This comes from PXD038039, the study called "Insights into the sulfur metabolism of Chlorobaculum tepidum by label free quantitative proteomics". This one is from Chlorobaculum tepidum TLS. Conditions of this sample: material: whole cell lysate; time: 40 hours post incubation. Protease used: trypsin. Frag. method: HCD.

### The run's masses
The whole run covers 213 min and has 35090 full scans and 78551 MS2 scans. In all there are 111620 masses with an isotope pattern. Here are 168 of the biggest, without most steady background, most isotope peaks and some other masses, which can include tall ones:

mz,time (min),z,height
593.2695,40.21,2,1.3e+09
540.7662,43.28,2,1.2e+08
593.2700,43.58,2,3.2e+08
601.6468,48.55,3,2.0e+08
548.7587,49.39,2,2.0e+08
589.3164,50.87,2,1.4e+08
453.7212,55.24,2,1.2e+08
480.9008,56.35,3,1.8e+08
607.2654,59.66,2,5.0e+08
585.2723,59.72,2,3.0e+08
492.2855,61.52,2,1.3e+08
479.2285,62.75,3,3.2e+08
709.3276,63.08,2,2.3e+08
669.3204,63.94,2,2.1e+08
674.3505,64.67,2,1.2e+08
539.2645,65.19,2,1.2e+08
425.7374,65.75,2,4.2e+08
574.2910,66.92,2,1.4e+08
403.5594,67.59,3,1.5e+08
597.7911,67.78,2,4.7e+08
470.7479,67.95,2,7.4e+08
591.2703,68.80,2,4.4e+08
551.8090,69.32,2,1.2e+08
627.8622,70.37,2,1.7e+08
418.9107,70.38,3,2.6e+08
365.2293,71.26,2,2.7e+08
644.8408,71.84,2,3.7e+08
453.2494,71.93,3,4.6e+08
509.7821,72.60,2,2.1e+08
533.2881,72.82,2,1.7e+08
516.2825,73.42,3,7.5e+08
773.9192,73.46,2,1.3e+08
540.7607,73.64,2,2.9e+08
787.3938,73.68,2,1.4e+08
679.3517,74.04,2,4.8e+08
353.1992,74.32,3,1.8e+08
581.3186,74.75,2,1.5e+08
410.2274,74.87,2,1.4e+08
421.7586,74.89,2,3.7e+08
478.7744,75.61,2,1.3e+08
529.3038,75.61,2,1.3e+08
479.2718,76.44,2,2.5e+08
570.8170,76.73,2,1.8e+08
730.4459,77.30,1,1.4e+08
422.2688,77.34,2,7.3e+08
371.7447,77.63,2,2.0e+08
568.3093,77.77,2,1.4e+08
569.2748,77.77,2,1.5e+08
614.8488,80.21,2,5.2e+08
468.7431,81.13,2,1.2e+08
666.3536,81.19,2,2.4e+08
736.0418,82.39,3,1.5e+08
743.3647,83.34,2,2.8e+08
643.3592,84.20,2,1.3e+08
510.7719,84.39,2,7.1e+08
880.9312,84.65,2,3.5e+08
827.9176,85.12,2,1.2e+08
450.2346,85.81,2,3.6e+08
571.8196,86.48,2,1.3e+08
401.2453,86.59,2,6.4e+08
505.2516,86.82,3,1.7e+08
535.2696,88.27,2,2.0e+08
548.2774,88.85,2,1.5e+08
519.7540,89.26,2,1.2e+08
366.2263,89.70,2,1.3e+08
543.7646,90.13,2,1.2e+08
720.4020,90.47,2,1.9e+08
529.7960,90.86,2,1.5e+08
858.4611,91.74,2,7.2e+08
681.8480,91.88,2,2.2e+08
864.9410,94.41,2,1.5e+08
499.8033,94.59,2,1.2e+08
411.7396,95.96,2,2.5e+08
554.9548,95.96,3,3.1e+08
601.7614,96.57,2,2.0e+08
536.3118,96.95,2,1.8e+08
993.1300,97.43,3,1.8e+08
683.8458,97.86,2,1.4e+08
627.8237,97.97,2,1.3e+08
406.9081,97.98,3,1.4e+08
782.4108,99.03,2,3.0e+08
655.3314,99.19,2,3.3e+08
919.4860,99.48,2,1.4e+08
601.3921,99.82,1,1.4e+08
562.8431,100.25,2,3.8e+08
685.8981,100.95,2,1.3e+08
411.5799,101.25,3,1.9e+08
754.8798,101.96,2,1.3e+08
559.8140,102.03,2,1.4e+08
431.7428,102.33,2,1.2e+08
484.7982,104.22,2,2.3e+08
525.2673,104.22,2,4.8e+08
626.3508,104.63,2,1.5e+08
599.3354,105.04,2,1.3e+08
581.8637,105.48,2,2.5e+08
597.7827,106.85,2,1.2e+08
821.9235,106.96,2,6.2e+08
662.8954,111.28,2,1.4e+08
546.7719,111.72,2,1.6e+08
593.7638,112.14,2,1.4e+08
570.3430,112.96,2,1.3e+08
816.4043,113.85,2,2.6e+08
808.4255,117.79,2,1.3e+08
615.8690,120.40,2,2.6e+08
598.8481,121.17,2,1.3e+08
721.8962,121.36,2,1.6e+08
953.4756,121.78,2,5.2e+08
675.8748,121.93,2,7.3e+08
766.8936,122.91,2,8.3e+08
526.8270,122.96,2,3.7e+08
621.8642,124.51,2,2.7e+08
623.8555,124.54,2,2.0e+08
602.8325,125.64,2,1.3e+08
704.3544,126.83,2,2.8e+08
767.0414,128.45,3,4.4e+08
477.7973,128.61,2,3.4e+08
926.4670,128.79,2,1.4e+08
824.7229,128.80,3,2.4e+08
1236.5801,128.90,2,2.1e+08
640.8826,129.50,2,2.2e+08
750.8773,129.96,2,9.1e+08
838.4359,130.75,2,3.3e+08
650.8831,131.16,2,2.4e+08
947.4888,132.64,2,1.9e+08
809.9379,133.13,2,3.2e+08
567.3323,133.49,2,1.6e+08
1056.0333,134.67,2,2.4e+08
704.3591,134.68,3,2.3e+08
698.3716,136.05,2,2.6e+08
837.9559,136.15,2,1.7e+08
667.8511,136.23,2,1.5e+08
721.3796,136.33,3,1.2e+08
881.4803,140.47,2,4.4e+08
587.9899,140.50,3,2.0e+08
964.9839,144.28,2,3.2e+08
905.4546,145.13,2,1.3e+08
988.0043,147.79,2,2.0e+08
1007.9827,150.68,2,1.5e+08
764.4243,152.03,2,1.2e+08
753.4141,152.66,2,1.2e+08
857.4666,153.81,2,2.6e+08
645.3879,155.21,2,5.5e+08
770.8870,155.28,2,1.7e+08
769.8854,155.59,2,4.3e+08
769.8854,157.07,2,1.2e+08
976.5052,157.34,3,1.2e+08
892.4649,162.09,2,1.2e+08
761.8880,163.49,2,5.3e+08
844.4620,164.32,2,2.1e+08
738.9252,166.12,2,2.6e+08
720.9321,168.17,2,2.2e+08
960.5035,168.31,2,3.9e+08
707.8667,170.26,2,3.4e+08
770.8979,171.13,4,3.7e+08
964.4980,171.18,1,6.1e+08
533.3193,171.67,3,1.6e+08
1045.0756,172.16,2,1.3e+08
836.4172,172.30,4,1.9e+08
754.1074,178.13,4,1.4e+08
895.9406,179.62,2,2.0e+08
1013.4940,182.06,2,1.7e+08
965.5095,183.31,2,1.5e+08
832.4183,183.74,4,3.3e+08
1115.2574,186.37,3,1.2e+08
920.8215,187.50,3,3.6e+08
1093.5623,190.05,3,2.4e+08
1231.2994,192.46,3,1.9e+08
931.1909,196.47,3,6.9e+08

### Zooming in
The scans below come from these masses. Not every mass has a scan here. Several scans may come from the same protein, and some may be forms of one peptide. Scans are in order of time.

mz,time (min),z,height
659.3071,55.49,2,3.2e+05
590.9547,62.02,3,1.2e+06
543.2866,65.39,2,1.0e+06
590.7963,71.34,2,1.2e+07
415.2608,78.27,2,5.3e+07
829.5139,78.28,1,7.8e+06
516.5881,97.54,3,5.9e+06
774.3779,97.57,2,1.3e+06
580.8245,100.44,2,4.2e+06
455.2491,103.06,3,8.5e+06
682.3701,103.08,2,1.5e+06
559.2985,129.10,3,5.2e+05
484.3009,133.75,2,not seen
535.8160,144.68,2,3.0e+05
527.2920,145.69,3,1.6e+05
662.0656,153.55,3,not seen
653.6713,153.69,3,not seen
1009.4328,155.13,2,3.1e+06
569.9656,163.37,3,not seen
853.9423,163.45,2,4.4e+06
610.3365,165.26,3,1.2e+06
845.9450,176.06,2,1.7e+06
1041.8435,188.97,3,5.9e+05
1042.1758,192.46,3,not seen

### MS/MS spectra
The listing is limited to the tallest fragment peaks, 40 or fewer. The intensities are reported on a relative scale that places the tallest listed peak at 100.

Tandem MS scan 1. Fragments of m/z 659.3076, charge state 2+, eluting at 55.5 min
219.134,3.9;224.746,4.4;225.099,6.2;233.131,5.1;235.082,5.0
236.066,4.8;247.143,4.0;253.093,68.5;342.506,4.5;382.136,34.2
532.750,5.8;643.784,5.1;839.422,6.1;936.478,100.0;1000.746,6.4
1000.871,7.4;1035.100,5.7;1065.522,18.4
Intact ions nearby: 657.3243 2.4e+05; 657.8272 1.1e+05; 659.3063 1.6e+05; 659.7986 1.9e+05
Best hit: DHEPYTESAIR [0.90]
From: Tetraacyldisaccharide 4'-kinase (lpxK, Q8KBV6)
Assigned peaks:
225.099,a2
235.082,b2-H2O
253.093,b2
382.136,b3
839.422,y7
936.478,y8
1065.522,y9

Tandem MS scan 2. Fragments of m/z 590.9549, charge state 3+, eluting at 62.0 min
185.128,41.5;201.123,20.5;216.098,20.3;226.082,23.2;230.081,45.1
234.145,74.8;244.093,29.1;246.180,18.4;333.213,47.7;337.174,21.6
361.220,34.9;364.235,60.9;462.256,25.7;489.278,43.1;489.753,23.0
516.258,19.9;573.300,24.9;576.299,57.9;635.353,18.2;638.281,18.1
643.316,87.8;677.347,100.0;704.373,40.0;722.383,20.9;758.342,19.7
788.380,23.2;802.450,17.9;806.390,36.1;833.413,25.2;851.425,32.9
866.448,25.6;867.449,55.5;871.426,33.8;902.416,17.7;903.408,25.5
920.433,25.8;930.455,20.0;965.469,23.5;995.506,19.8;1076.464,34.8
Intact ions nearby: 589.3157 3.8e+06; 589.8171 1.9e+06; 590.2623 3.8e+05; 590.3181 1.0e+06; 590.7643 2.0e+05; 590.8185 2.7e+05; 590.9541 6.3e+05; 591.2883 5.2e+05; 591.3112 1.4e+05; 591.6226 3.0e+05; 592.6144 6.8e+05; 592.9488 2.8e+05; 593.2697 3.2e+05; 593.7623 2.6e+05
Best hit: LIHVDGSENETNESVK [0.99]
From: Tetraacyldisaccharide 4'-kinase (lpxK, Q8KBV6)
Assigned peaks:
216.098,int. TN
226.082,int. EN-H2O
244.093,int. EN
246.180,y2
333.213,y3
364.235,b3
462.256,y4
576.299,y5
635.353,b6
677.347,y6
704.373,b7-H2O
722.383,b7
788.380,y7-H2O
806.390,y7
833.413,b8-H2O
851.425,b8
902.416,y8-H2O
903.408,y8-NH3
920.433,y8
965.469,b9

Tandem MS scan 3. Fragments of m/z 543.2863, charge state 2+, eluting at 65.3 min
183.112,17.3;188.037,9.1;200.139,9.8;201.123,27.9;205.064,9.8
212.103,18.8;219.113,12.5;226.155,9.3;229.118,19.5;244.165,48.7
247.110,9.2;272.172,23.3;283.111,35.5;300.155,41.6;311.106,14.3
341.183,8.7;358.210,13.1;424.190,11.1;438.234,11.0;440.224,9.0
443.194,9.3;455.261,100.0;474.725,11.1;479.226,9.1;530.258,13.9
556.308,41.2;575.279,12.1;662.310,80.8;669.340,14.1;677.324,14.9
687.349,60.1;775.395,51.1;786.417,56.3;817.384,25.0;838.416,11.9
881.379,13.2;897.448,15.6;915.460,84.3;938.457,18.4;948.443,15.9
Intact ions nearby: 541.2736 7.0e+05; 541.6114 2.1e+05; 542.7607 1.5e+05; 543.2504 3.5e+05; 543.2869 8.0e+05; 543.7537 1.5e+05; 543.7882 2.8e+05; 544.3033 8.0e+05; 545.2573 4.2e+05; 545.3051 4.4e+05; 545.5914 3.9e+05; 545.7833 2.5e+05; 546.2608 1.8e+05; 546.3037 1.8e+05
Best hit: AVEVMTPNPK [0.99]
From: Carbohydrate isomerase, KpsF/GutQ family (CT0270, Q8KFQ2)
Assigned peaks:
201.123,int. VE-CO
212.103,int. PN
226.155,y2-H2O
229.118,int. VE
244.165,y2
300.155,b3
341.183,y3-NH3
358.210,y3
438.234,y4-NH3
455.261,y4
556.308,y5
669.340,y6-H2O
687.349,y6
786.417,y7
897.448,y8-H2O
915.460,y8
Probable second peptide in the scan: M(ox)YLSGEVDR (2+), giving b2 311.106, b3 424.190, y5 575.279, y6 662.310, y7 775.395, y8 938.457

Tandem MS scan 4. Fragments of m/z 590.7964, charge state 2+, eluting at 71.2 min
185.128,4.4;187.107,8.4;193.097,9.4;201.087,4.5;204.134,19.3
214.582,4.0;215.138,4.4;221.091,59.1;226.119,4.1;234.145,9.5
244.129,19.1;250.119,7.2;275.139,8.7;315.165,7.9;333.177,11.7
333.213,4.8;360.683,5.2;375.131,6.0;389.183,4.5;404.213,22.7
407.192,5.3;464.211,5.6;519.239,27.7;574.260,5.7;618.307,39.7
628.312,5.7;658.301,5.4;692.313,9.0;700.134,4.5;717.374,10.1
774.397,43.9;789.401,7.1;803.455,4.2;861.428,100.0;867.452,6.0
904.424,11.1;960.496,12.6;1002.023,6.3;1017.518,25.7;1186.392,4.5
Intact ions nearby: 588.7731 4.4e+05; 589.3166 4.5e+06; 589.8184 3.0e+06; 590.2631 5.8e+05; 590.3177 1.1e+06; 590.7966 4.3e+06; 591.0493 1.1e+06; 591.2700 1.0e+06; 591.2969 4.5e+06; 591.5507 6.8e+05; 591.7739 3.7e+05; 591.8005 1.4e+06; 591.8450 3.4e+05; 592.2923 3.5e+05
Best hit: YGVSGVVDAEGK [0.99]
From: Carbohydrate isomerase, KpsF/GutQ family (CT0270, Q8KFQ2)
Assigned peaks:
187.107,y2-NH3
193.097,a2
201.087,int. AE
204.134,y2
221.091,b2
226.119,int. GVS-H2O
244.129,int. GVS
315.165,y3-H2O
333.177,y3
389.183,b4-H2O
404.213,y4
407.192,b4
464.211,b5
519.239,y5
618.307,y6
717.374,y7
774.397,y8
861.428,y9
960.496,y10
1017.518,y11

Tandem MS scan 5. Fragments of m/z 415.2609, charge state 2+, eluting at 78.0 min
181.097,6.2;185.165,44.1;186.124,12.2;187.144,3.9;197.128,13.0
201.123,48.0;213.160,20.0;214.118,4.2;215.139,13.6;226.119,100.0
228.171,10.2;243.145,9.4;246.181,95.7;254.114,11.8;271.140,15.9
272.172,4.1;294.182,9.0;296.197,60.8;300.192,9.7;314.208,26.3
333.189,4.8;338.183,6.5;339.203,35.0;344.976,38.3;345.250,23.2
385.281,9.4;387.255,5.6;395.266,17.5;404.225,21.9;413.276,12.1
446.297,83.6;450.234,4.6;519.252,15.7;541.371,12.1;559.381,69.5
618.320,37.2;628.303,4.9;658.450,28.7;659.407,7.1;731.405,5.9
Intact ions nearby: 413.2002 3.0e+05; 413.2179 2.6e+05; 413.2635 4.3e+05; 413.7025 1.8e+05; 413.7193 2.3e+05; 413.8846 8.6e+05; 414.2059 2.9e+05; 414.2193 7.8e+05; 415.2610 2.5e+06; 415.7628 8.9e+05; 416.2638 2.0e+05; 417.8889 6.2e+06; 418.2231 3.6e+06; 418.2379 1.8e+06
Best hit: GNVLTVVK [0.99]
From: Large ribosomal subunit protein bL20 (rplT, Q8KAM7)
Assigned peaks:
215.139,y4-NH3 2+
228.171,y2-H2O
243.145,a3
246.181,y2
254.114,b3-NH3
271.140,b3
296.197,int. VLT-H2O
300.192,int. TVV
314.208,int. VLT
345.250,y3
413.276,int. VLTV
446.297,y4
541.371,y5-H2O
559.381,y5
658.450,y6

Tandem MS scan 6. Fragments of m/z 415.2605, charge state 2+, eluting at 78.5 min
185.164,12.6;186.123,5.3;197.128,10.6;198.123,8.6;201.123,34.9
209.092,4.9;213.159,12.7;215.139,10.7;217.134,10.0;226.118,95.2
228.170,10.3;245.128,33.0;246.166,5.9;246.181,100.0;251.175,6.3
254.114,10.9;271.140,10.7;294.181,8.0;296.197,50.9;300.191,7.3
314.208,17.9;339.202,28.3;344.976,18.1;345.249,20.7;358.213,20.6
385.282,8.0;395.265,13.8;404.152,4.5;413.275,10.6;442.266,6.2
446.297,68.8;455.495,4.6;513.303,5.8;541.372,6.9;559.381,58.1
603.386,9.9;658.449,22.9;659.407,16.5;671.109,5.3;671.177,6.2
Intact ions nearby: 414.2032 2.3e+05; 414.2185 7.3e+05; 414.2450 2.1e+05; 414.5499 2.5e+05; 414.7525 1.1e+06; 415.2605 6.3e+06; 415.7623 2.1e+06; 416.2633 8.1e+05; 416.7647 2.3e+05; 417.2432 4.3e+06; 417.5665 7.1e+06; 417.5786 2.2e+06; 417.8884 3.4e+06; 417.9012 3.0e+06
The same precursor as scan 5. The peaks in common include that scan's b3, y2, y3, y4, y5 and y6.
Best hit: GNVLTVVK [0.99]
From: Large ribosomal subunit protein bL20 (rplT, Q8KAM7)
Assigned peaks:
215.139,y4-NH3 2+
228.170,y2-H2O
246.181,y2
254.114,b3-NH3
271.140,b3
296.197,int. VLT-H2O
300.191,int. TVV
314.208,int. VLT
345.249,y3
413.275,int. VLTV
446.297,y4
541.372,y5-H2O
559.381,y5
658.449,y6

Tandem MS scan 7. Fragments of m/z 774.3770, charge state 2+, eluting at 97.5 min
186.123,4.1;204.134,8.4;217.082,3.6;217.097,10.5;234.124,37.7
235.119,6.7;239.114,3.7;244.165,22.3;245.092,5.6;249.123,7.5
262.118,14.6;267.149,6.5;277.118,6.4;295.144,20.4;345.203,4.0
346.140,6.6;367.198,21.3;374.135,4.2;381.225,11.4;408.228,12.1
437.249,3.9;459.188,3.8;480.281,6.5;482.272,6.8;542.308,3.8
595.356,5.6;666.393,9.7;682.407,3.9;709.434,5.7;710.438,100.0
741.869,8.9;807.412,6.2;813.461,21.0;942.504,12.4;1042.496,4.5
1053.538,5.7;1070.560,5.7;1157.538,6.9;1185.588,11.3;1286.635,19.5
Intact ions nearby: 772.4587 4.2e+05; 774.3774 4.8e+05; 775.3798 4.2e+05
Best hit: NFTDQEFALTHPK [0.99]
From: Carbohydrate isomerase, KpsF/GutQ family (CT0270, Q8KFQ2)
Assigned peaks:
217.082,int. TD
234.124,a2
235.119,int. HP
239.114,int. TH
244.165,y2
245.092,b2-NH3
249.123,int. FT
262.118,b2
277.118,int. EF
346.140,b3-NH3
381.225,y3
482.272,y4
595.356,y5
666.393,y6
813.461,y7
942.504,y8
1053.538,y9-NH3
1070.560,y9
1185.588,y10
1286.635,y11

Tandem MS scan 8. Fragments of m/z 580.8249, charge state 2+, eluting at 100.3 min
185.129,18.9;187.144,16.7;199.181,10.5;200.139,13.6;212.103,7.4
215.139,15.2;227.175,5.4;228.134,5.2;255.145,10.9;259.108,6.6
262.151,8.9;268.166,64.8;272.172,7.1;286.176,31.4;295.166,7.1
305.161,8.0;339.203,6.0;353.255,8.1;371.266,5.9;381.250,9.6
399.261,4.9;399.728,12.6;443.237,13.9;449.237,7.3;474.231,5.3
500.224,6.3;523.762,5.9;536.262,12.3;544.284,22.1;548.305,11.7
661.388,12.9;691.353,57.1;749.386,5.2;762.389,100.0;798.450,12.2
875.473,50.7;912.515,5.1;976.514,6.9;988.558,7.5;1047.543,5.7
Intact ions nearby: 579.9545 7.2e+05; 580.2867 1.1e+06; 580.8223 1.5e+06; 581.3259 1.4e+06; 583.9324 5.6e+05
Best hit: ATIIAFTGNPR [0.99]
From: Carbohydrate isomerase, KpsF/GutQ family (CT0270, Q8KFQ2)
Assigned peaks:
185.129,int. IA
187.144,int. TI-CO
199.181,int. II-CO
212.103,int. NP
215.139,int. TI
227.175,int. II
255.145,y2-NH3
268.166,b3-H2O
272.172,y2
286.176,b3
371.266,a4
381.250,b4-H2O
399.261,b4
443.237,y4
544.284,y5
691.353,y6
762.389,y7
875.473,y8
988.558,y9

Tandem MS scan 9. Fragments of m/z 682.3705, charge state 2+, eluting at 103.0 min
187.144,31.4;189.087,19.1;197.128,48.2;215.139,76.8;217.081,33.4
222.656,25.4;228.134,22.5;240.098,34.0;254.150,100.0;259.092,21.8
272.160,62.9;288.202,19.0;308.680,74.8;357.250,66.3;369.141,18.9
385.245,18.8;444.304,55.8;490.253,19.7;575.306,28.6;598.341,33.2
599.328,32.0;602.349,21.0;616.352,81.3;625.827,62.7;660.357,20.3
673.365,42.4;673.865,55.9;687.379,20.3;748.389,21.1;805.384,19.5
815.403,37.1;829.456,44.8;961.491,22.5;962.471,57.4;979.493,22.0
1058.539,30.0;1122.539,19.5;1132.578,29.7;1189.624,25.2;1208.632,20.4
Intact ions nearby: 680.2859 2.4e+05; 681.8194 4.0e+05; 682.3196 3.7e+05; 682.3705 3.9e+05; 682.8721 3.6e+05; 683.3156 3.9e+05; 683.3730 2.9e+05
Best hit: LTGIFTDGDLRR [0.99]
From: Carbohydrate isomerase, KpsF/GutQ family (CT0270, Q8KFQ2)
Assigned peaks:
187.144,a2
189.087,int. TD-CO
197.128,b2-H2O
215.139,b2
217.081,int. TD
254.150,b3-H2O
272.160,b3
357.250,a4
385.245,b4
444.304,y3
490.253,y8 2+
575.306,y10 2+
598.341,y5-H2O
599.328,y5-NH3
616.352,y5
625.827,y11 2+
673.365,p-H2O 2+
673.865,p-NH3 2+
748.389,b7
815.403,y7-NH3
961.491,y8-H2O
962.471,y8-NH3
979.493,y8
1132.578,y10-NH3
1189.624,b11

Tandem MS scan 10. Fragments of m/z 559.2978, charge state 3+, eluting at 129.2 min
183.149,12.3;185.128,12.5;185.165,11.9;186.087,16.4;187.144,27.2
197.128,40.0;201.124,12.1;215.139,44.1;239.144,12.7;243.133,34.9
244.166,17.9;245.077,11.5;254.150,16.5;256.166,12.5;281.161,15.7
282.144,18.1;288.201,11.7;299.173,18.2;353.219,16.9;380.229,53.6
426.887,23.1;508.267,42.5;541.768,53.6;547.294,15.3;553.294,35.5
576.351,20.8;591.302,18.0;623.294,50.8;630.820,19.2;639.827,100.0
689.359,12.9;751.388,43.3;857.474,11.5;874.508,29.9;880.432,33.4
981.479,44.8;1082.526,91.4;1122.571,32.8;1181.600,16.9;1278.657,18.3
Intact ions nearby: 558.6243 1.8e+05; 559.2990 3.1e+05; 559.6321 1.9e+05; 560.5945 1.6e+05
Best hit: QGLVPVTTEKDWFR [0.99]
From: Tetraacyldisaccharide 4'-kinase (lpxK, Q8KBV6)
Assigned peaks:
186.087,b2
197.128,int. VP
201.124,int. VT
281.161,b3-H2O
282.144,b3-NH3
299.173,b3
380.229,b4-H2O
508.267,y3
541.768,y8 2+
553.294,p-H2O 3+
576.351,b6-H2O
591.302,y9 2+
623.294,y4
630.820,y10-H2O 2+
639.827,y10 2+
689.359,y11 2+
751.388,y5
880.432,y6
981.479,y7
1082.526,y8
1181.600,y9
1278.657,y10

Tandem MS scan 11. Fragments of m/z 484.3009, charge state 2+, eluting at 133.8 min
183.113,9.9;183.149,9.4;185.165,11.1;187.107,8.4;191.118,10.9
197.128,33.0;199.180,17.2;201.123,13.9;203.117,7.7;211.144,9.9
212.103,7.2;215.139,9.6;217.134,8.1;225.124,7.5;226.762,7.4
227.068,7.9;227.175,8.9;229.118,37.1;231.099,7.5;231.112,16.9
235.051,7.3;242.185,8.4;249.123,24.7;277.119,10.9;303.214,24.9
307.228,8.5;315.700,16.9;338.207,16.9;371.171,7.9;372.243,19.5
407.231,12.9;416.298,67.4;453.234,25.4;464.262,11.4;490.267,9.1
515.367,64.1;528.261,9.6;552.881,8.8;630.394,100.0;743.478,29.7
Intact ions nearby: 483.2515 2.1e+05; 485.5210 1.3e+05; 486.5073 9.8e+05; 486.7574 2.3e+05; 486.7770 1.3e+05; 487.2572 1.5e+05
Best hit: (pyro)-QLLDVLKR [0.99]
From: Tetraacyldisaccharide 4'-kinase (lpxK, Q8KBV6)
Assigned peaks:
197.128,a2
199.180,int. LL-CO
201.123,int. LD-CO
225.124,b2
227.175,int. LL
229.118,int. LD
242.185,int. LK
303.214,y2
315.700,y5 2+
338.207,b3
372.243,y6 2+
416.298,y3
453.234,b4
515.367,y4
630.394,y5
743.478,y6

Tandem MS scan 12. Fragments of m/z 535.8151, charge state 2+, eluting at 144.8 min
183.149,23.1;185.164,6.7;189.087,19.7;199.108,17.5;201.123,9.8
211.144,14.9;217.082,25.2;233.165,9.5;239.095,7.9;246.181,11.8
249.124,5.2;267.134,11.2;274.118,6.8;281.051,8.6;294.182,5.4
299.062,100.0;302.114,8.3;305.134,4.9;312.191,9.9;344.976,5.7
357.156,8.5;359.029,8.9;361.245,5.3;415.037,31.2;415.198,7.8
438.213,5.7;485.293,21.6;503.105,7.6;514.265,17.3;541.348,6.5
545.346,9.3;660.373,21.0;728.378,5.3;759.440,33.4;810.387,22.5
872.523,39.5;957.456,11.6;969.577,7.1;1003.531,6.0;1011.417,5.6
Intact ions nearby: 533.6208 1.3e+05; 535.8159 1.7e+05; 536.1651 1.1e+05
Best hit: TPLVDWIVK [0.99]
From: Tetraacyldisaccharide 4'-kinase (lpxK, Q8KBV6)
Assigned peaks:
199.108,b2
246.181,y2
294.182,b3-H2O
312.191,b3
415.198,int. DWI
485.293,y8 2+
514.265,int. LVDW
545.346,y4
660.373,y5
759.440,y6
872.523,y7
969.577,y8

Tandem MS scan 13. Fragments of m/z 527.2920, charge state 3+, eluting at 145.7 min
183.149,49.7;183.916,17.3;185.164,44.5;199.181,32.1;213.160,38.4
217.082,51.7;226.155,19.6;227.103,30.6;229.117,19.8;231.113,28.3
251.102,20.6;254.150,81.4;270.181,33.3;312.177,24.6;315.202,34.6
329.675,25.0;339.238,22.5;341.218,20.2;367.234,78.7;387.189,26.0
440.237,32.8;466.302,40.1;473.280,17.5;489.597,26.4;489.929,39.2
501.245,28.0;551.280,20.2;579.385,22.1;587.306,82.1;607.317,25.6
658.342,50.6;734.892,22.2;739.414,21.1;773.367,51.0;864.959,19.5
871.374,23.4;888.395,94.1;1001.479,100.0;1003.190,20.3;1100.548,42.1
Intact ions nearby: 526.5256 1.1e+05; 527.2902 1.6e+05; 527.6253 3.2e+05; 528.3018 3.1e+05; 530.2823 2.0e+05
Best hit: LPGVIVLDDAFQHR [0.99]
From: Tetraacyldisaccharide 4'-kinase (lpxK, Q8KBV6)
Assigned peaks:
183.149,a2
185.164,int. VI-CO
213.160,int. VI
229.117,int. LD
254.150,int. PGV
270.181,int. GVI
312.177,y2
329.675,y5 2+
339.238,a4
367.234,b4
387.189,y6 2+
440.237,y3
466.302,int. PGVIV
489.597,y13 3+
489.929,y13 3+ isotope
501.245,y8 2+
579.385,b6
587.306,y4
607.317,y10 2+
658.342,y5
773.367,y6
871.374,y7-NH3
888.395,y7
1001.479,y8
1100.548,y9

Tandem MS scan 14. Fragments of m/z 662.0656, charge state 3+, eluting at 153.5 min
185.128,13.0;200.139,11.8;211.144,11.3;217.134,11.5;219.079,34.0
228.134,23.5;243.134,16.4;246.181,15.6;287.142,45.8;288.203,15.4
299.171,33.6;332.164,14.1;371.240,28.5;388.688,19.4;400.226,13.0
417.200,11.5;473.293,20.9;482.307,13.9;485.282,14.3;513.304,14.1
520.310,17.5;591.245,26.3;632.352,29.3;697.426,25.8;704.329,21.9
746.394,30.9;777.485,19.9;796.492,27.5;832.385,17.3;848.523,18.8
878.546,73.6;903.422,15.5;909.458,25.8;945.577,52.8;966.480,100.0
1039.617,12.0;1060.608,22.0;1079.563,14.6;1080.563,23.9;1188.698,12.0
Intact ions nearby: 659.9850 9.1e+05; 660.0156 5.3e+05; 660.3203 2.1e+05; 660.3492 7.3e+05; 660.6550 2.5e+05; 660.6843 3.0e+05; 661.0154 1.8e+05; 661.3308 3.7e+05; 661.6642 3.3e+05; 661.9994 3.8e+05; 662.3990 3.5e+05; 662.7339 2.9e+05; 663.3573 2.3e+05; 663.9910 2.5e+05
Best hit: KALAEIAVKDPAAFSLIVK [0.99]
From: Large ribosomal subunit protein bL20 (rplT, Q8KAM7)
Assigned peaks:
200.139,b2
246.181,y2
473.293,y9 2+
513.304,b5
520.310,b10 2+
697.426,b7
777.485,y7
796.492,b8
848.523,y8
945.577,y9
1039.617,b10
1060.608,y10
1188.698,y11

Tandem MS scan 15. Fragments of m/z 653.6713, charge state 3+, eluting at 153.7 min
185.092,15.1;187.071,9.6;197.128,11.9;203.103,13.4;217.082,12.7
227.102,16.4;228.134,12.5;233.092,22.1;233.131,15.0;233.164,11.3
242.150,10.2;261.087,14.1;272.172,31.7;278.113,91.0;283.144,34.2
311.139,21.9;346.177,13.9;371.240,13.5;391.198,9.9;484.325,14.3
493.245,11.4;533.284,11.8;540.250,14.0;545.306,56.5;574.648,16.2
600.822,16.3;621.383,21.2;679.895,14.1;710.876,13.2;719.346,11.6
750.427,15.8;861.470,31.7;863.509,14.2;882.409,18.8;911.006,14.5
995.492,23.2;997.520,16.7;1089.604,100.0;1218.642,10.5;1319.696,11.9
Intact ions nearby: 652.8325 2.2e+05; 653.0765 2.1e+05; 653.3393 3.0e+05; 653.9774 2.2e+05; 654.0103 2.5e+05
Best hit: none found
Several fragments fit a peptide of similar m/z: YNLFTTEPELEHLVPR (3+), giving y2 272.172, b2 278.113, y3 371.240, b3 391.198, y4 484.325, y5 621.383, y6 750.427, y7 863.509, y9 1089.604, y10 1218.642, y11 1319.696

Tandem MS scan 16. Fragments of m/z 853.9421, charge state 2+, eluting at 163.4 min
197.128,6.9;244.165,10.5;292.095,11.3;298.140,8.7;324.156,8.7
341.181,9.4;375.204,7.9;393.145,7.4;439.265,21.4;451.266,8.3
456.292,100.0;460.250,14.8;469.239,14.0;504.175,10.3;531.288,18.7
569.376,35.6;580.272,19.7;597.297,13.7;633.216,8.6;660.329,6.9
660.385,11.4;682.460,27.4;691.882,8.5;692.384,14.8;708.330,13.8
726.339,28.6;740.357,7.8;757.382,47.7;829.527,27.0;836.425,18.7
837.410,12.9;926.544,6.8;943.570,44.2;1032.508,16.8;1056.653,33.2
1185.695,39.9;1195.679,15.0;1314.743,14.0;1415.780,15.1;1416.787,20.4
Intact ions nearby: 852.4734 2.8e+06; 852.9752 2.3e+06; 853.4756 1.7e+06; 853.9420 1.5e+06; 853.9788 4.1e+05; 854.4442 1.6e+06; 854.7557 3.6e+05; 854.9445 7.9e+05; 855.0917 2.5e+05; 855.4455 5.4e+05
Best hit: SGM(ox)TEELNFILPALR [0.99]
From: Carbohydrate isomerase, KpsF/GutQ family (CT0270, Q8KFQ2)
Assigned peaks:
292.095,b3
375.204,int. LNF
393.145,b4
439.265,y4-NH3
456.292,y4
504.175,b5-H2O
569.376,y5
633.216,b6-H2O
682.460,y6
829.527,y7
926.544,y8-NH3
943.570,y8
1056.653,y9
1185.695,y10
1314.743,y11
1415.780,y12
1416.787,y12 isotope

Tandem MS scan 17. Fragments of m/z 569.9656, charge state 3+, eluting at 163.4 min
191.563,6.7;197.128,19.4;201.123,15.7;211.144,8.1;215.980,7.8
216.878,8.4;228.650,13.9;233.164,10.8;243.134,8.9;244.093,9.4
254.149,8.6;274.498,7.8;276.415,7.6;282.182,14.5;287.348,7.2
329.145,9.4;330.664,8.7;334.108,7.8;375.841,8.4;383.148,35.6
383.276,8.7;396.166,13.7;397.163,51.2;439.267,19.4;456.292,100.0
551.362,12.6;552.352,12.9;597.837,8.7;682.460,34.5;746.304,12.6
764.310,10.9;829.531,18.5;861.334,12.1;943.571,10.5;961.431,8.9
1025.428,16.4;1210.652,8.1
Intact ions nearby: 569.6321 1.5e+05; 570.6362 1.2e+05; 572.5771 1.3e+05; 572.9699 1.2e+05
Best hit: SGM(ox)TEELNFILPALR picked at isotope +1 [0.90]
From: Carbohydrate isomerase, KpsF/GutQ family (CT0270, Q8KFQ2)
Assigned peaks:
211.144,int. LP
228.650,y4 2+
243.134,int. EL
282.182,int. LPA
329.145,b4-CH4SO
439.267,y4-NH3
456.292,y4
552.352,y5-NH3
682.460,y6
746.304,b7-H2O
764.310,b7
829.531,y7
861.334,b8-NH3
943.571,y8
961.431,b9-CH4SO
1025.428,b9

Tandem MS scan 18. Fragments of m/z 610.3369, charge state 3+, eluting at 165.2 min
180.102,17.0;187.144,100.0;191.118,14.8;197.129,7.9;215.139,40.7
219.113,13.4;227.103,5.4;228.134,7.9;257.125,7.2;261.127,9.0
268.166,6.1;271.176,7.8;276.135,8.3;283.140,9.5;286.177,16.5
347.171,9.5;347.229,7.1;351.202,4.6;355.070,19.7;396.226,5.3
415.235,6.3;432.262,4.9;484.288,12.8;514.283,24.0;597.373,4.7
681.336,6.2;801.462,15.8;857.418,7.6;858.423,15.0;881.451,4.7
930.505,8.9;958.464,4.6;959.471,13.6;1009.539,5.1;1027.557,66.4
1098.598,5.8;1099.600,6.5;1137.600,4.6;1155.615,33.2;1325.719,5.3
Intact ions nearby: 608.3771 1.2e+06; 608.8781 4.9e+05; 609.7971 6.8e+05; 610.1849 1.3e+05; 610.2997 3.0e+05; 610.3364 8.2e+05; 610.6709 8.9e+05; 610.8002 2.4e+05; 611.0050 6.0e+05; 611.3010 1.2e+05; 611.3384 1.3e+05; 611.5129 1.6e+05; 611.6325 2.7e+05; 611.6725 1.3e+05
Best hit: TLAFAGIGAPEGFLHSLK [0.99]
From: Tetraacyldisaccharide 4'-kinase (lpxK, Q8KBV6)
Assigned peaks:
187.144,a2
191.118,int. AF-CO
197.129,b2-H2O
215.139,b2
219.113,int. AF
227.103,int. PE
228.134,int. GIG
268.166,b3-H2O
276.135,int. FAG
286.177,b3
347.171,int. AFAG
347.229,y3
415.235,b4-H2O
484.288,y4
514.283,y9 2+
597.373,y5
681.336,int. PEGFLH
801.462,y7
930.505,y8
1009.539,y9-H2O
1027.557,y9
1098.598,y10
1099.600,y10 isotope
1137.600,y11-H2O
1155.615,y11
1325.719,y13

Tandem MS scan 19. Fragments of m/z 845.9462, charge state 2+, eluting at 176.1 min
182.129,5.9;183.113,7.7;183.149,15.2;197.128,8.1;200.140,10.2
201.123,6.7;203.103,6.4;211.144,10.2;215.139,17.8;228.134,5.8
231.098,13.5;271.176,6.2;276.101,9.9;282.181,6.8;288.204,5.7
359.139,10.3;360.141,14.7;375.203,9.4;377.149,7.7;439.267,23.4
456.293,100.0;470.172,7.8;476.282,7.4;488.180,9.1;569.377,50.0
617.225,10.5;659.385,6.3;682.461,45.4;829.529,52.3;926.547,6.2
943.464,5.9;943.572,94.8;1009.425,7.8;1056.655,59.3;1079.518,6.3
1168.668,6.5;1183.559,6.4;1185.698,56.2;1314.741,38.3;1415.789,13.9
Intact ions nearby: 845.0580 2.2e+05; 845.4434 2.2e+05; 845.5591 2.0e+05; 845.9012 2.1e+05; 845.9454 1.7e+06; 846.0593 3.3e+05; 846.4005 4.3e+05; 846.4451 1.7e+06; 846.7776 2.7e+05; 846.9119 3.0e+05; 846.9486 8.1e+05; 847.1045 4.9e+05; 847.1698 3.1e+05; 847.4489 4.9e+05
Compared with scan 16, this peptide measures about 15.99 Da lighter. Recurring here: that scan's y5, y6, y7, y8, y9, y10, y11 and y12. Shifted by that mass: scan 16's b3 to 276.101, b4 to 377.149.
Best hit: SGMTEELNFILPALR [0.99]
From: Carbohydrate isomerase, KpsF/GutQ family (CT0270, Q8KFQ2)
Assigned peaks:
183.149,int. LP-CO
200.140,int. LN-CO
203.103,int. TE-CO
211.144,int. LP
228.134,int. LN
231.098,int. TE
271.176,y2-NH3
276.101,b3
282.181,int. LPA
288.204,y2
359.139,b4-H2O
360.141,int. TEE
375.203,int. LNF
377.149,b4
439.267,y4-NH3
456.293,y4
488.180,b5-H2O
569.377,y5
617.225,b6-H2O
682.461,y6
829.529,y7
926.547,y8-NH3
943.572,y8
1009.425,b9
1056.655,y9
1168.668,y10-NH3
1185.698,y10
1314.741,y11
1415.789,y12

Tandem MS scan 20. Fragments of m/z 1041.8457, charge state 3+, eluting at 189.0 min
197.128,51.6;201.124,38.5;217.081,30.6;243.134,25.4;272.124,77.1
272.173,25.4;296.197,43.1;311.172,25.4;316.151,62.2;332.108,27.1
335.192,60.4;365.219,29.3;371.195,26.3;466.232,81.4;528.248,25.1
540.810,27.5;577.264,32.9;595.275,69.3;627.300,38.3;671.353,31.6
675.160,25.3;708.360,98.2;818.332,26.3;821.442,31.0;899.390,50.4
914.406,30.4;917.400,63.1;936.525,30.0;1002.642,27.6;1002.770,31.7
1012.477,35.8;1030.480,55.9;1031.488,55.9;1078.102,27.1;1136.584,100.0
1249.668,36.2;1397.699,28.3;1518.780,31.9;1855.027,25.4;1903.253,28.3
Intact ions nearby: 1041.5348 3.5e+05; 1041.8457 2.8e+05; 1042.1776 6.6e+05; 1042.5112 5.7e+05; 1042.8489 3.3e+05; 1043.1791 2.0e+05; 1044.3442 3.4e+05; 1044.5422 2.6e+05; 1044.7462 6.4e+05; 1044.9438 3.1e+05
Best hit: VGDVMATGDALPVVSEDAM(ox)LSDLILEMTSK [0.90]
From: Carbohydrate isomerase, KpsF/GutQ family (CT0270, Q8KFQ2)
Assigned peaks:
197.128,int. PV
201.124,int. LS
217.081,int. SE
243.134,int. LE
272.124,b3
296.197,int. PVV
316.151,int. VSE
332.108,int. SED
335.192,y3
371.195,b4
466.232,y4
577.264,y5-H2O
595.275,y5
627.300,int. PVVSED
708.360,y6
821.442,y7
899.390,b10-H2O
917.400,b10
1012.477,b11-H2O
1030.480,b11
1031.488,b11 isotope
1136.584,y10
1249.668,y11

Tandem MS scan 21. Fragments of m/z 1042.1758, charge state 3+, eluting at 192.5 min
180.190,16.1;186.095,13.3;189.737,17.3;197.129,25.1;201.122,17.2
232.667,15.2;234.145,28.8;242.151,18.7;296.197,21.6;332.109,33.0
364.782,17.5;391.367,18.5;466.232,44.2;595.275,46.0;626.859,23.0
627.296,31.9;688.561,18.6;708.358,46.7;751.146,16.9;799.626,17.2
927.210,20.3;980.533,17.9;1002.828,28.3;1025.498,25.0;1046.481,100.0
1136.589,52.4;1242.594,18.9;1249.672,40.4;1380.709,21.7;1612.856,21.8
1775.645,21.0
Best hit: VGDVM(ox)ATGDALPVVSEDAMLSDLILEMTSK picked at isotope +1 [0.90]
From: Carbohydrate isomerase, KpsF/GutQ family (CT0270, Q8KFQ2)
Assigned peaks:
197.129,int. PV
201.122,int. LS
234.145,y2
296.197,int. PVV
332.109,int. SED
466.232,y4
595.275,y5
627.296,int. PVVSED
708.358,y6
1046.481,b11
1136.589,y10
1242.594,b13
1249.672,y11
1380.709,y12

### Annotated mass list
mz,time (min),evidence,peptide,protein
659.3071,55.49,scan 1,DHEPYTESAIR,lpxK
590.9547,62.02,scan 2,LIHVDGSENETNESVK,lpxK
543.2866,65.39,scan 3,AVEVMTPNPK,"Carbohydrate isomerase, KpsF/GutQ family (Q8KFQ2)"
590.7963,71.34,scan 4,YGVSGVVDAEGK,"Carbohydrate isomerase, KpsF/GutQ family (Q8KFQ2)"
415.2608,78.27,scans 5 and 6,GNVLTVVK,rplT
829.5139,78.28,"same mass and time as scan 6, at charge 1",GNVLTVVK,rplT
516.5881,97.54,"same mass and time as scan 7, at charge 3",NFTDQEFALTHPK,"Carbohydrate isomerase, KpsF/GutQ family (Q8KFQ2)"
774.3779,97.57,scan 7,NFTDQEFALTHPK,"Carbohydrate isomerase, KpsF/GutQ family (Q8KFQ2)"
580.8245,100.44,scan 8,ATIIAFTGNPR,"Carbohydrate isomerase, KpsF/GutQ family (Q8KFQ2)"
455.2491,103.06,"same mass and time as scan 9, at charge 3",LTGIFTDGDLRR,"Carbohydrate isomerase, KpsF/GutQ family (Q8KFQ2)"
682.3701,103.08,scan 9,LTGIFTDGDLRR,"Carbohydrate isomerase, KpsF/GutQ family (Q8KFQ2)"
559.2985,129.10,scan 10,QGLVPVTTEKDWFR,lpxK
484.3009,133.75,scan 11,(pyro)-QLLDVLKR,lpxK
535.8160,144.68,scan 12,TPLVDWIVK,lpxK
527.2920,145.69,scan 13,LPGVIVLDDAFQHR,lpxK
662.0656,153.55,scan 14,KALAEIAVKDPAAFSLIVK,rplT
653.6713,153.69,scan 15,no label,-
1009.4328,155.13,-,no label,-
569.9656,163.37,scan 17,SGM(ox)TEELNFILPALR picked at isotope +1,"Carbohydrate isomerase, KpsF/GutQ family (Q8KFQ2)"
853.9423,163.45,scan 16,SGM(ox)TEELNFILPALR,"Carbohydrate isomerase, KpsF/GutQ family (Q8KFQ2)"
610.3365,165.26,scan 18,TLAFAGIGAPEGFLHSLK,lpxK
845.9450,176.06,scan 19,SGMTEELNFILPALR,"Carbohydrate isomerase, KpsF/GutQ family (Q8KFQ2)"
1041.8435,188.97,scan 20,VGDVMATGDALPVVSEDAM(ox)LSDLILEMTSK,"Carbohydrate isomerase, KpsF/GutQ family (Q8KFQ2)"
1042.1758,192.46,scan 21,VGDVM(ox)ATGDALPVVSEDAMLSDLILEMTSK picked at isotope +1,"Carbohydrate isomerase, KpsF/GutQ family (Q8KFQ2)"

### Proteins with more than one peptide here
- Scans 1, 2, 10, 11, 12, 13 and 18: 7 peptides of Tetraacyldisaccharide 4'-kinase (lpxK, Q8KBV6). These scans cover residues 56-64, 140-153, 229-262, 276-286, 295-308 and 343-350 of its 350 residues.
- Scans 3, 4, 7, 8, 9, 16, 17, 19, 20 and 21: 7 peptides of Carbohydrate isomerase, KpsF/GutQ family (CT0270, Q8KFQ2). These scans cover residues 77-91, 95-105, 154-166, 177-206, 208-231 and 244-253 of its 299 residues.
- Scans 5, 6 and 14: 2 peptides of Large ribosomal subunit protein bL20 (rplT, Q8KAM7). These scans cover residues 29-36 and 93-111 of its 115 residues.